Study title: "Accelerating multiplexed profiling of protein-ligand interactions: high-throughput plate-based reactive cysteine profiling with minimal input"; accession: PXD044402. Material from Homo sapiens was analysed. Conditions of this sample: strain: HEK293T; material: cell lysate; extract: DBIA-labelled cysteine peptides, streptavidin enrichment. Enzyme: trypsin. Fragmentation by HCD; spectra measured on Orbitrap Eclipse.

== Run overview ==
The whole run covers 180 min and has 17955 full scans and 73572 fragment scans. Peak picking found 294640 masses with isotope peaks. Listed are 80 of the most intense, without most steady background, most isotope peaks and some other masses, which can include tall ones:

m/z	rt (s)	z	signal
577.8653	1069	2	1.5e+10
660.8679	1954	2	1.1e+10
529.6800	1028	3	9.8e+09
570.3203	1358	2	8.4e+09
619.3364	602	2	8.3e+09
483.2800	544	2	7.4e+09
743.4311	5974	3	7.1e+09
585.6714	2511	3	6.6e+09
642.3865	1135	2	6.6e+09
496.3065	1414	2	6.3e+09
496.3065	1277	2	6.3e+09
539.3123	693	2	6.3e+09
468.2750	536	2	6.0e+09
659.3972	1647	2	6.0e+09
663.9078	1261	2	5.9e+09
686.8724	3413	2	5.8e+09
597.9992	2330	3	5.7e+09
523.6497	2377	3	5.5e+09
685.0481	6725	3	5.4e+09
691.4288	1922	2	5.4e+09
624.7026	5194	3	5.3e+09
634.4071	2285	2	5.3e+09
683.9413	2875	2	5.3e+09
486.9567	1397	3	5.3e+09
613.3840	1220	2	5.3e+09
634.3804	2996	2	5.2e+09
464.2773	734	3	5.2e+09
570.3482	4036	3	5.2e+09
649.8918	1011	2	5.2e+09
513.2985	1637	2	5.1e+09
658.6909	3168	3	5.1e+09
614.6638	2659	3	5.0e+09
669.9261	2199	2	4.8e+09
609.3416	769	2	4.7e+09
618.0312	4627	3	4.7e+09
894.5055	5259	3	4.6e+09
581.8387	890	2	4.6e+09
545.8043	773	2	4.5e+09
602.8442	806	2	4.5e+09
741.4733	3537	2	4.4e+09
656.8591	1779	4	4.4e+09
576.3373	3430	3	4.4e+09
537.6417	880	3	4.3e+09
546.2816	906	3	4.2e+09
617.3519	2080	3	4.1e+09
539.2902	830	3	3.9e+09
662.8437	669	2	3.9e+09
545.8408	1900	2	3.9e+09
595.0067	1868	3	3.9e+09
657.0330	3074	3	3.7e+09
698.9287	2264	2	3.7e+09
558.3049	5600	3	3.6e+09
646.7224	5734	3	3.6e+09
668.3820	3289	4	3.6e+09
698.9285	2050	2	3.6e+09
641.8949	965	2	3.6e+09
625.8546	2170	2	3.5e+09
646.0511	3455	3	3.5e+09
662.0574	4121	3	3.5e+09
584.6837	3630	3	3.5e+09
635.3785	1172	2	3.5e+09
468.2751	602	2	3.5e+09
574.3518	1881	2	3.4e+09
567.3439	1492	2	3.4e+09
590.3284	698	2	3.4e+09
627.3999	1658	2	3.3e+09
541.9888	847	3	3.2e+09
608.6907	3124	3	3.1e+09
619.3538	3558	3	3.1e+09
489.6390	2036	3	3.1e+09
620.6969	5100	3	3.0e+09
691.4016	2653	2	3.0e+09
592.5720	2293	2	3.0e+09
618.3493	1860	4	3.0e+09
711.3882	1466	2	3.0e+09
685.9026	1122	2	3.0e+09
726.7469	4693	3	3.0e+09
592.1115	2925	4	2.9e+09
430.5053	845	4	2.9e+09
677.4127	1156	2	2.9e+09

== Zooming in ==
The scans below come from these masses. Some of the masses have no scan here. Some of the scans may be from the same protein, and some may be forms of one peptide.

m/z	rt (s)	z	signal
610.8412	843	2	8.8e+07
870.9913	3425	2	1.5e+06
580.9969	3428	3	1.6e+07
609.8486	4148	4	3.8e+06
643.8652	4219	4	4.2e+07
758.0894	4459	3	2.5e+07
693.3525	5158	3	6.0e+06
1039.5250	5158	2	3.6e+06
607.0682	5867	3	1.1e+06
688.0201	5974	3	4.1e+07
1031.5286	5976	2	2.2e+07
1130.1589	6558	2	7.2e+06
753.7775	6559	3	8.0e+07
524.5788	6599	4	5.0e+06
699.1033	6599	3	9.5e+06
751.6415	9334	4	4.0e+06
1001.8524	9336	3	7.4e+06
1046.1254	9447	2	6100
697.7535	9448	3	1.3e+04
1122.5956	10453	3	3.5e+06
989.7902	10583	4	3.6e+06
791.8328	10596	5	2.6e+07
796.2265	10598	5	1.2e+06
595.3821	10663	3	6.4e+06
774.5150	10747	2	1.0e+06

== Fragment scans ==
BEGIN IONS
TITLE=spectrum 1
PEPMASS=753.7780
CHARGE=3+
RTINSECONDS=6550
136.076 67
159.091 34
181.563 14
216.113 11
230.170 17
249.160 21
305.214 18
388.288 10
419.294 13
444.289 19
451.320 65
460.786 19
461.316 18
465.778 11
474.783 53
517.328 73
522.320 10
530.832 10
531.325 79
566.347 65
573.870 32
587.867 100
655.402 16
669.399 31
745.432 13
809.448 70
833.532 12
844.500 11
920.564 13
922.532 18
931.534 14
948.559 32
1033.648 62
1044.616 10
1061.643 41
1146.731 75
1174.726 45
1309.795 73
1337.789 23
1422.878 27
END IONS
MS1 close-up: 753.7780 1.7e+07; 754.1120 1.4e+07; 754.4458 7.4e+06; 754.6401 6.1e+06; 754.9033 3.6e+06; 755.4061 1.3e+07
Ranked matches:
  [TMTpro]-RPFGVSLLYIGWDK[TMTpro], 0.99
What each peak is: b(8)^2 at 587.867, b(7)^2 at 531.325, a(8) at 1146.731, a(9) at 1309.795, y(4) at 809.448, Imm-Y at 136.076, y(1) at 451.320, y(2) at 566.347, a(7) at 1033.648, b(6)^2 at 474.783, b(8) at 1174.726, b(7) at 1061.643, Imm-W at 159.091, b(6) at 948.559, b(9)^2 at 669.399, b(9) at 1337.789, y(5) at 922.532, b(1) at 461.316, whole tag at 305.214, b(6)-17 at 931.534, b(4)-17 at 745.432, a(6) at 920.564, b(6)-18^2 at 465.778, b(5)-17 at 844.500, b(7)-18^2 at 522.320, b(7)-17 at 1044.616

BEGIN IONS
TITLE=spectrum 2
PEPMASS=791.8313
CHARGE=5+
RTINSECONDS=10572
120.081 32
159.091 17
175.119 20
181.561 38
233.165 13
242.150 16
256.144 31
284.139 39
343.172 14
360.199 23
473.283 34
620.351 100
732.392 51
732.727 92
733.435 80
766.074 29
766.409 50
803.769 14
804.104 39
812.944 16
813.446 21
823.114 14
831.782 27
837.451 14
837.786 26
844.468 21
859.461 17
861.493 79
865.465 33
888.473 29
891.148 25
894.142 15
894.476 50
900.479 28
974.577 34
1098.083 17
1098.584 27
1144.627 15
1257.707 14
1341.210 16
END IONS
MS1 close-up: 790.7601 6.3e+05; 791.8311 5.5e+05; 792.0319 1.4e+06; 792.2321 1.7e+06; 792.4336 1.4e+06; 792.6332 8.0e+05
Ranked matches:
  [TMTpro]-AVRPWQWAWRPPPFDTLTTSPWLQLFINAR, 0.90
What each peak is: y(5) at 620.351, b(15)^3 13C at 732.727, y(6) at 733.435, y(7) at 861.493, b(15)^3 at 732.392, b(16)^3 13C at 766.409, internal PW at 284.139, b(17)^3 13C at 804.104, y(8) at 974.577, y(4) at 473.283, Imm-F at 120.081, internal PW-28 at 256.144, b(16)^3 at 766.074, b(15)^2 13C at 1098.584, b(18)^3 13C at 837.786, y(3) at 360.199, y(7)-17 at 844.468, b(10)-17^2 13C at 813.446, y(1) at 175.119, b(15)^2 at 1098.083, Imm-W at 159.091, b(20)-17^2 at 1341.210, b(10)-17^2 at 812.944, internal LQ at 242.150, b(18)^3 at 837.451, b(17)^3 at 803.769, y(10) at 1257.707, y(3)-17 at 343.172

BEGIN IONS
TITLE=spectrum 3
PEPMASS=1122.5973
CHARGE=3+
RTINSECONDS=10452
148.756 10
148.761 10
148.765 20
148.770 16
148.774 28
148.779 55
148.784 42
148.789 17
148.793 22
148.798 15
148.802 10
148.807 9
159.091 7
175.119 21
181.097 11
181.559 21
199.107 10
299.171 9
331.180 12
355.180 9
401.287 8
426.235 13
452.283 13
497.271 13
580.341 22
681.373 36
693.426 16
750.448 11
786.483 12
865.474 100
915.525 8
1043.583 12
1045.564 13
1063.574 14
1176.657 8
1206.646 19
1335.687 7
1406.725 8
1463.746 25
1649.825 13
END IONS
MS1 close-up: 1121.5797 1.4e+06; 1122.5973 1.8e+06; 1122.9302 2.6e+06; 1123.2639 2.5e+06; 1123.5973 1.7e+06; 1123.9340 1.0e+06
Ranked matches:
  [TMTpro]-FQLGDPTLNALEIWGAEYQESNALLLR, 0.99
What each peak is: b(5) at 865.474, y(13) at 1463.746, b(2) at 580.341, y(1) at 175.119, y(10) at 1206.646, b(3) at 693.426, b(7) at 1063.574, b(1) at 452.283, b(7)-18 at 1045.564, internal PTLNA at 497.271, internal PTLN at 426.235, y(14) at 1649.825, y(7) at 786.483, y(9) at 1043.583, b(4) at 750.448, internal PT-18 at 181.097, internal PT at 199.107, internal QLG at 299.171, b(8) at 1176.657, y(12) at 1406.725, y(3) at 401.287, y(8) at 915.525, Imm-W at 159.091, y(11) at 1335.687

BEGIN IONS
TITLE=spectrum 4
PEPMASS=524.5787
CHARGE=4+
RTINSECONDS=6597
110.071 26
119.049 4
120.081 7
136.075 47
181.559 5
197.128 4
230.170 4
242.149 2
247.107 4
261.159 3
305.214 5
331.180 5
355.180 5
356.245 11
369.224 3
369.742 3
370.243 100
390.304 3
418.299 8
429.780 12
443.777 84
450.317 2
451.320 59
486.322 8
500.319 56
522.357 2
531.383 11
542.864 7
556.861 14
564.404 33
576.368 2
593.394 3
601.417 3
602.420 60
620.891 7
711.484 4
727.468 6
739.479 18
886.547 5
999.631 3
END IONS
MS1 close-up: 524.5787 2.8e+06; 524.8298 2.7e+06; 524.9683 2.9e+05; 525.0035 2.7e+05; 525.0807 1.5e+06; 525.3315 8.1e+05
Ranked matches:
  [TMTpro]-IIAHFLIQQYLK[TMTpro], 0.99
What each peak is: b(4)^2 at 370.243, b(5)^2 at 443.777, b(3) at 602.420, y(1) at 451.320, b(6)^2 at 500.319, Imm-Y at 136.075, y(2) at 564.404, Imm-H at 110.071, b(4) at 739.479, b(7)^2 at 556.861, b(2) at 531.383, b(1) at 418.299, Imm-F at 120.081, b(8)^2 at 620.891, y(3) at 727.468, b(5) at 886.547, whole tag at 305.214, a(4) at 711.484, a(1) at 390.304, b(6) at 999.631, internal FL at 261.159, internal IQ at 242.149

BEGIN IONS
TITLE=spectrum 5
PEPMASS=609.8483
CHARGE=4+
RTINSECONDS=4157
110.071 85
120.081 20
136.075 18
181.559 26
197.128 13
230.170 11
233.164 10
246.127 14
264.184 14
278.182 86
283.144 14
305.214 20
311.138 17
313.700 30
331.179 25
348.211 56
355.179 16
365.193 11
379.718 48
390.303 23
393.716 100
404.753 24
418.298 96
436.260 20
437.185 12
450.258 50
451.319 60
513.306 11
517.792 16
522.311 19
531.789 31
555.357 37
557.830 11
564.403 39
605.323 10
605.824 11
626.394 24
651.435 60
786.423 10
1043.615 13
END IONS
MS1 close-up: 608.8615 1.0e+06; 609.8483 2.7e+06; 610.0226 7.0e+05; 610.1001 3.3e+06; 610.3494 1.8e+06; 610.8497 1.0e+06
Ranked matches:
  [TMTpro]-IHAC[Carbamidomethyl]LYFIAPTGHSLK[TMTpro], 0.99
What each peak is: b(4)^2 at 393.716, b(1) at 418.298, b(2)^2 at 278.182, Imm-H at 110.071, y(3) at 651.435, y(1) at 451.319, b(5)^2 at 450.258, y(2) at 564.403, b(2) at 555.357, b(6)^2 at 531.789, b(3)^2 at 313.700, b(3) at 626.394, a(1) at 390.303, Imm-F at 120.081, whole tag at 305.214, y(7)^2 at 522.311, Imm-Y at 136.075, internal YF at 311.138, internal YF-28 at 283.144, y(7) at 1043.615, internal C[Carbamidomethyl]LY at 437.185, y(8)^2 at 557.830, b(7)^2 13C at 605.824, y(7)-18^2 at 513.306, b(7)^2 at 605.323, b(4) at 786.423

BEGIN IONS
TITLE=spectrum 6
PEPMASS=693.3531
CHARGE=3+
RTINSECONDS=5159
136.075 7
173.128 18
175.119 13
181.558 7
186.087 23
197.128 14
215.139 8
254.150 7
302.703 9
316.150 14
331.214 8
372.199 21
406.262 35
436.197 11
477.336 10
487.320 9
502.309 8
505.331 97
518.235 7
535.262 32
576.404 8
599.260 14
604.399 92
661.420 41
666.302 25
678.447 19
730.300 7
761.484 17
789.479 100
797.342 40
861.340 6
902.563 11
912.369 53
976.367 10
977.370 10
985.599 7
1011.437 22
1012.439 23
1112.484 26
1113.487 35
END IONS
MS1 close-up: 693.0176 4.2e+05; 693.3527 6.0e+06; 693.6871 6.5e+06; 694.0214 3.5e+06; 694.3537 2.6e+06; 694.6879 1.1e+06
Ranked matches:
  [TMTpro]-TVVGQITVDMMYGGM[Oxidation]R, 0.99
What each peak is: b(5) at 789.479, b(2) at 505.331, b(3) at 604.399, y(8)-64 at 912.369, b(4) at 661.420, y(7)-64 at 797.342, b(1) at 406.262, y(10)-64 13C at 1113.487, y(5)-64 at 535.262, y(10)-64 at 1112.484, y(6)-64 at 666.302, internal GQ at 186.087, y(9)-64 13C at 1012.439, y(9)-64 at 1011.437, y(4)-64 at 372.199, a(5) at 761.484, internal IT-18 at 197.128, internal TVD at 316.150, y(5) at 599.260, y(1) at 175.119, y(4) at 436.197, b(6) at 902.563, y(8) 13C at 977.370, y(8) at 976.367, a(2) at 477.336, b(2)-18 at 487.320, internal IT at 215.139, a(3) at 576.404, b(7)-18 at 985.599, y(6) at 730.300, Imm-Y at 136.075, y(7) at 861.340

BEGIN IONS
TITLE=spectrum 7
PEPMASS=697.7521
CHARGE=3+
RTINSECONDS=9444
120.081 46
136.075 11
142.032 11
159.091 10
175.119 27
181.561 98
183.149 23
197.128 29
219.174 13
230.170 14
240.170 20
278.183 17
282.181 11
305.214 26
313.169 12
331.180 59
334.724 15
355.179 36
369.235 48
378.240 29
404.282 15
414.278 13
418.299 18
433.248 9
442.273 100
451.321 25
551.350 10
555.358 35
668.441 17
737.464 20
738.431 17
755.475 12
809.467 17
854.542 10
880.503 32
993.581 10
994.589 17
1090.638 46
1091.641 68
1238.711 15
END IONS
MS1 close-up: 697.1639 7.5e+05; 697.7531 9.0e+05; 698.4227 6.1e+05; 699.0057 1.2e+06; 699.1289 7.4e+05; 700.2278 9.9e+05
Ranked matches:
  [TMTpro]-HILSVFPLAAGIFFVR, 0.99
What each peak is: b(1) at 442.273, b(4)-18^2 at 369.235, y(10) at 1090.638, Imm-F at 120.081, b(2) at 555.358, y(8) at 880.503, b(4)^2 at 378.240, y(1) at 175.119, whole tag at 305.214, b(4)-18 at 737.464, y(7) at 809.467, b(3) at 668.441, y(6) at 738.431, b(2)^2 at 278.183, b(3)^2 at 334.724, a(1) at 414.278, b(4) at 755.475, internal PLA at 282.181, b(5) at 854.542, y(9) at 993.581

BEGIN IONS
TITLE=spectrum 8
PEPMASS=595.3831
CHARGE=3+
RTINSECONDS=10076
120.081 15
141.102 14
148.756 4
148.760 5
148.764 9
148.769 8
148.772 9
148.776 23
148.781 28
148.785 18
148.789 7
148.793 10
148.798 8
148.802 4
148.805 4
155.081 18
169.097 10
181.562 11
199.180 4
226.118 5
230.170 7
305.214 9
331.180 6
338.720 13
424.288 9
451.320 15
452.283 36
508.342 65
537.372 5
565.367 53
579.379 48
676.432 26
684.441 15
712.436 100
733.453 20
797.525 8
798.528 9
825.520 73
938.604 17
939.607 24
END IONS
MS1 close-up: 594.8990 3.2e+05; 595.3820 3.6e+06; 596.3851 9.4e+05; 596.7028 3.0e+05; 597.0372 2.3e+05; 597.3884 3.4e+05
Ranked matches:
  [TMTpro]-FLFLLLGPAGK[TMTpro], 0.99
What each peak is: b(3) at 712.436, b(4) at 825.520, y(2) at 508.342, b(2) at 565.367, y(3) at 579.379, b(1) at 452.283, y(4) at 676.432, y(5) at 733.453, internal GP at 155.081, b(5) at 938.604, Imm-F at 120.081, y(1) at 451.320, a(3) at 684.441, internal PA-28 at 141.102, y(4)^2 at 338.720, internal PA at 169.097, whole tag at 305.214, a(1) at 424.288, a(4) at 797.525, internal GPA at 226.118, a(2) at 537.372

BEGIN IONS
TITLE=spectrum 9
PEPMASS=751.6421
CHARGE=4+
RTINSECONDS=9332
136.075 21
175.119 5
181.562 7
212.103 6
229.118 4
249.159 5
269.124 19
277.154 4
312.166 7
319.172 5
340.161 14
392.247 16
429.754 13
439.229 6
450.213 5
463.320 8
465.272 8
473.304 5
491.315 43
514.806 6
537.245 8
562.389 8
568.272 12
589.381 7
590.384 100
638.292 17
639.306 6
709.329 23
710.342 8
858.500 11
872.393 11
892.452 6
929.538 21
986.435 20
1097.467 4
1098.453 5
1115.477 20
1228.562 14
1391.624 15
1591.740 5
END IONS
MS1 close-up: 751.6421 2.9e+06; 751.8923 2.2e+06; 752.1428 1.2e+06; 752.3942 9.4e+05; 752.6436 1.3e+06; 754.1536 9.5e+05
Ranked matches:
  [TMTpro]-SVVPGGGAVEAALSIYLENYATSMGSR, 0.99
What each peak is: b(3) at 590.384, b(2) at 491.315, y(7) at 709.329, Imm-Y at 136.075, b(8) at 929.538, y(10) at 1115.477, y(9) at 986.435, y(5)^2 at 269.124, y(6) at 638.292, b(1) at 392.247, y(12) at 1391.624, internal PGGGA at 340.161, y(11) at 1228.562, y(8) at 872.393, b(7) at 858.500, y(5) at 537.245, a(2) at 463.320, a(3) at 562.389, internal PGGGAV at 439.229, internal PGG at 212.103, internal IY-28 at 249.159, b(2)-18 at 473.304, y(4) at 450.213, y(3) at 319.172, y(14) at 1591.740, y(1) at 175.119, y(10)-17 at 1098.453, y(10)-18 at 1097.467, internal IY at 277.154, internal VE at 229.118

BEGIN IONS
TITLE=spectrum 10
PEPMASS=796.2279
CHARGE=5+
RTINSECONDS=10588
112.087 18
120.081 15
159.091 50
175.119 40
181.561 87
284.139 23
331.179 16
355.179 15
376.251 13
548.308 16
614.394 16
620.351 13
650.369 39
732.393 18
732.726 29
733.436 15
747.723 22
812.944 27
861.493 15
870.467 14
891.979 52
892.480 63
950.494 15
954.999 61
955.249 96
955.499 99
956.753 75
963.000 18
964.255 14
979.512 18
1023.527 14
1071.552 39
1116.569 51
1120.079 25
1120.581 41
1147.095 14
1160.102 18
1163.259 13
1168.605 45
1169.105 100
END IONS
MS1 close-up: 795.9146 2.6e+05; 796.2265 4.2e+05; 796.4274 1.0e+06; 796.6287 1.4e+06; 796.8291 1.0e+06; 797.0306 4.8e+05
Ranked matches: not identified

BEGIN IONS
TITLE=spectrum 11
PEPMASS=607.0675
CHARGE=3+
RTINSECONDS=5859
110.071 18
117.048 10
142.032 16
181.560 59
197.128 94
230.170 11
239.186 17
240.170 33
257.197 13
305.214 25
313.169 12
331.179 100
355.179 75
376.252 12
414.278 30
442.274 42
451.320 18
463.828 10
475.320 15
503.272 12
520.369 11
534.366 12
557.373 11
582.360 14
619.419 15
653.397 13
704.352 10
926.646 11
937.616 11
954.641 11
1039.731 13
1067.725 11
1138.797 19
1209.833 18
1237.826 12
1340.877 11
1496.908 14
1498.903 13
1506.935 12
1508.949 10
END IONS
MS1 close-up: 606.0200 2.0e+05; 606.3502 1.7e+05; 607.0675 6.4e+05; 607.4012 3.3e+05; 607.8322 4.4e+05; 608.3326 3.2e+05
Ranked matches:
  [TMTpro]-LRPLGLLVAMK[TMTpro], 0.90
What each peak is: whole tag at 305.214, a(9) at 1209.833, y(1) at 451.320, b(9)^2 at 619.419, y(2) at 582.360, a(7) at 1039.731, y(3) at 653.397, b(7)^2 at 534.366, b(9) at 1237.826, b(6)-17 at 937.616, a(6) at 926.646, b(2)-17 at 557.373, b(7) at 1067.725, b(6) at 954.641

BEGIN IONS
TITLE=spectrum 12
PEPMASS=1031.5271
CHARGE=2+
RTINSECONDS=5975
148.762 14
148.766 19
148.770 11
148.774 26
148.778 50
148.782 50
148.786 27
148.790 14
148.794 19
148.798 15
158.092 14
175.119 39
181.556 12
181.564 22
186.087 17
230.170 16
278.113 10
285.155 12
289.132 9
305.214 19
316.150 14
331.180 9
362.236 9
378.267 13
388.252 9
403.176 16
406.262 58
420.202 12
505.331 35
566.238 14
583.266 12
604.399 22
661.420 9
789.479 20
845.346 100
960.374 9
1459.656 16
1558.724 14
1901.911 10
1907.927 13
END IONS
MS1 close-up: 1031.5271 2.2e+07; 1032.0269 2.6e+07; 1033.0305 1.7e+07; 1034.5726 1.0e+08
Compared with scan 6, this peptide measures about 16.00 Da lighter. Shared peaks include that scan's b(1), b(2), b(3), b(4), b(5) and y(1). Shifted by that mass: that scan's y(4) to 420.202, y(5) to 583.266, y(7) to 845.346, y(8) to 960.374.
Ranked matches:
  [TMTpro]-TVVGQITVDMMYGGMR, 0.99
What each peak is: y(7) at 845.346, b(1) at 406.262, y(1) at 175.119, b(2) at 505.331, b(3) at 604.399, b(5) at 789.479, whole tag at 305.214, internal GQ at 186.087, y(4)-17 at 403.176, y(5)-17 at 566.238, internal TVD at 316.150, y(1)-17 at 158.092, a(1) at 378.267, internal VGQ at 285.155, y(4) at 420.202, y(5) at 583.266, internal YGG at 278.113, b(4) at 661.420, y(8) at 960.374, y(2)-17 at 289.132

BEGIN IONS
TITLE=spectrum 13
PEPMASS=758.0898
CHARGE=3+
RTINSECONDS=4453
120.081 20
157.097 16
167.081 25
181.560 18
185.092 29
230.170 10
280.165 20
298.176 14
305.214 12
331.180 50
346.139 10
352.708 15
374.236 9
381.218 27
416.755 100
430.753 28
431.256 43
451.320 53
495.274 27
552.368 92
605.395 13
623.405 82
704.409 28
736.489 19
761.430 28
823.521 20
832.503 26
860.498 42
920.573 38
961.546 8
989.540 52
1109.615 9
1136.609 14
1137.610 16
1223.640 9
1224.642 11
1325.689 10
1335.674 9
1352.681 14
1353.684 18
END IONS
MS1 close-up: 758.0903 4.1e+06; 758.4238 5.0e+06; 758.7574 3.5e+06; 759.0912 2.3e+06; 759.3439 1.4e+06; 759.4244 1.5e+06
Ranked matches:
  [TMTpro]-GWAAAVTFHPRAGAELRR at M+2, 0.60
  [TMTpro]-ASGSSQRMLQWLATK[TMTpro], 0.15
  something else, 0.25
What each peak is (best match): b(6) at 860.498, b(5) at 761.430, a(6) at 832.503, Imm-F at 120.081, whole tag at 305.214, b(7) at 961.546

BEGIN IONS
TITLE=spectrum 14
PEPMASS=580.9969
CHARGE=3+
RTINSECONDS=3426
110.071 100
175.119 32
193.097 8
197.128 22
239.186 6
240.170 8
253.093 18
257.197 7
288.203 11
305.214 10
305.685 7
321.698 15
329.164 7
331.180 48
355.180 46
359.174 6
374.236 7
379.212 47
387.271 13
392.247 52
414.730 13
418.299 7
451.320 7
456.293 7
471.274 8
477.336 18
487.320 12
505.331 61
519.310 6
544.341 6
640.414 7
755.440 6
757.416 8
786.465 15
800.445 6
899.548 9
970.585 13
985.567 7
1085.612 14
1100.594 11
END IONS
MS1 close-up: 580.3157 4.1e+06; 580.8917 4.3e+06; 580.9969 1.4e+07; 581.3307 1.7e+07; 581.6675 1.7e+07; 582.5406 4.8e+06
Ranked matches:
  [TMTpro]-SLHDALC[Trioxidation]VVK[TMTpro], 0.85
  something else, 0.15
What each peak is: Imm-H at 110.071, b(2) at 505.331, b(1) at 392.247, b(4)^2 at 379.212, internal HD at 253.093, a(2) at 477.336, b(3)^2 at 321.698, b(5)^2 at 414.730, b(2)-18 at 487.320, whole tag at 305.214, b(6)^2 at 471.274, b(4) at 757.416, y(1) at 451.320, y(4) at 800.445

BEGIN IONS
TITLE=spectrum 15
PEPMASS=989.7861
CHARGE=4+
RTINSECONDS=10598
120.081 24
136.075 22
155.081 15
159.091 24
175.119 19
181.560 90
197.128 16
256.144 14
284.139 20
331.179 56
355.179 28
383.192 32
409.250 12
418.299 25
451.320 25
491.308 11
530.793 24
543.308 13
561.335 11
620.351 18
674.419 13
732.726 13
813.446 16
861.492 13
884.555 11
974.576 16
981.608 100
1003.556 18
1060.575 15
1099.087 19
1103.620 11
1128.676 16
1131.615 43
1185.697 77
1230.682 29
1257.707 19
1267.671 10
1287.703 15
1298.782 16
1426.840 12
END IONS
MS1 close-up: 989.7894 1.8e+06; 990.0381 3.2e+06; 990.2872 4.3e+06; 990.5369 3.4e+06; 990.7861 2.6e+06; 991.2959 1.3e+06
Ranked matches:
  [TMTpro]-AVRPWQWAWRPPPFDTLTTSPWLQLFINAR at M+1, 0.55
  something else, 0.45
What each peak is: Imm-W at 159.091, Imm-F at 120.081, y(10) at 1257.707, y(1) at 175.119, y(5) at 620.351, y(8) at 974.576, y(7) at 861.492

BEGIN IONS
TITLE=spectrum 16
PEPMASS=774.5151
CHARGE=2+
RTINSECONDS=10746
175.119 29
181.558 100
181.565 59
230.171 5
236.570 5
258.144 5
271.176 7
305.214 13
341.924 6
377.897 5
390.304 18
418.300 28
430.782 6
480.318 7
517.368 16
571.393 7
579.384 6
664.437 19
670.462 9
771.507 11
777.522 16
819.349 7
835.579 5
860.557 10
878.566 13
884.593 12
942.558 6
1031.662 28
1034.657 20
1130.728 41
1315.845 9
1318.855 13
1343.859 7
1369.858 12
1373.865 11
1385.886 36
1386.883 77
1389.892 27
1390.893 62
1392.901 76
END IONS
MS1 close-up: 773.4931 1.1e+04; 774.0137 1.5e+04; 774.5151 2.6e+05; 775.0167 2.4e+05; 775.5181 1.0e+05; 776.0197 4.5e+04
Ranked matches:
  [TMTpro]-IVFLTVGLLLR, 0.99
What each peak is: y(10) at 1130.728, y(1) at 175.119, y(9) at 1031.662, b(1) at 418.300, b(7) at 1034.657, b(3) at 664.437, a(1) at 390.304, b(4) at 777.522, b(2) at 517.368, whole tag at 305.214, b(5) at 878.566, y(8) at 884.593, y(7) at 771.507, b(5)-18 at 860.557, y(6) at 670.462, y(5) at 571.393, y(2)-17 at 271.176, internal TVG at 258.144

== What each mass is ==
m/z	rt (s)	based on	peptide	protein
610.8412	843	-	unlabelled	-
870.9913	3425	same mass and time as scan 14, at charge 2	[TMTpro]-SLHDALC[Trioxidation]VVK[TMTpro]	TCP1
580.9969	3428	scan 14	[TMTpro]-SLHDALC[Trioxidation]VVK[TMTpro]	TCP1
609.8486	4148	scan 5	[TMTpro]-IHAC[Carbamidomethyl]LYFIAPTGHSLK[TMTpro]	SEPTIN11
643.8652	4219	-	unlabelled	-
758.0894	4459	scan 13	[TMTpro]-GWAAAVTFHPRAGAELRR at M+2 (uncertain)	PFAS, if the peptide is right
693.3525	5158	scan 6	[TMTpro]-TVVGQITVDMMYGGM[Oxidation]R	CS
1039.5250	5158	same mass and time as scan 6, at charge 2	[TMTpro]-TVVGQITVDMMYGGM[Oxidation]R	CS
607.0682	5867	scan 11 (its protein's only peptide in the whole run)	[TMTpro]-LRPLGLLVAMK[TMTpro]	CD320 (rests on one peptide)
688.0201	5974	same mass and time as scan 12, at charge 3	[TMTpro]-TVVGQITVDMMYGGMR	CS
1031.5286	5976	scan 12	[TMTpro]-TVVGQITVDMMYGGMR	CS
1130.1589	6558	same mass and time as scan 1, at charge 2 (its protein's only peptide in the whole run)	[TMTpro]-RPFGVSLLYIGWDK[TMTpro]	PSMA4 (rests on one peptide)
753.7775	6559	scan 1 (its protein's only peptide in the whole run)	[TMTpro]-RPFGVSLLYIGWDK[TMTpro]	PSMA4 (rests on one peptide)
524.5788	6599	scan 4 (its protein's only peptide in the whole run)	[TMTpro]-IIAHFLIQQYLK[TMTpro]	RECQL (rests on one peptide)
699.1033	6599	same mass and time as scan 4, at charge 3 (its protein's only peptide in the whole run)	[TMTpro]-IIAHFLIQQYLK[TMTpro]	RECQL (rests on one peptide)
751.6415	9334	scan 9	[TMTpro]-SVVPGGGAVEAALSIYLENYATSMGSR	TCP1
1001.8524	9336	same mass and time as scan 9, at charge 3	[TMTpro]-SVVPGGGAVEAALSIYLENYATSMGSR	TCP1
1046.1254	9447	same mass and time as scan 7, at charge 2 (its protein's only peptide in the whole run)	[TMTpro]-HILSVFPLAAGIFFVR	CERS5 (rests on one peptide)
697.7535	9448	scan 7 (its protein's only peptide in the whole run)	[TMTpro]-HILSVFPLAAGIFFVR	CERS5 (rests on one peptide)
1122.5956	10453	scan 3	[TMTpro]-FQLGDPTLNALEIWGAEYQESNALLLR	PFAS
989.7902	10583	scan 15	[TMTpro]-AVRPWQWAWRPPPFDTLTTSPWLQLFINAR at M+1 (uncertain)	PFAS, if the peptide is right
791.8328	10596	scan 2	[TMTpro]-AVRPWQWAWRPPPFDTLTTSPWLQLFINAR	PFAS
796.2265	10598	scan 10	unlabelled	-
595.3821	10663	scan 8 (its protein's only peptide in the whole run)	[TMTpro]-FLFLLLGPAGK[TMTpro]	SLC4A7 (rests on one peptide)
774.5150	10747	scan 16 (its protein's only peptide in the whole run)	[TMTpro]-IVFLTVGLLLR	DHX34 (rests on one peptide)

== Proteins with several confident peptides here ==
- Scans 2 and 3: 2 peptides of Phosphoribosylformylglycinamidine synthase (PFAS, O15067). These scans cover residues 542-568 and 1301-1330 of its 1338 residues. Scans 13 and 15 may belong here too.
- Scans 9 and 14: 2 peptides of T-complex protein 1 subunit alpha (TCP1, P17987). These scans cover residues 391-400 and 407-433 of its 556 residues.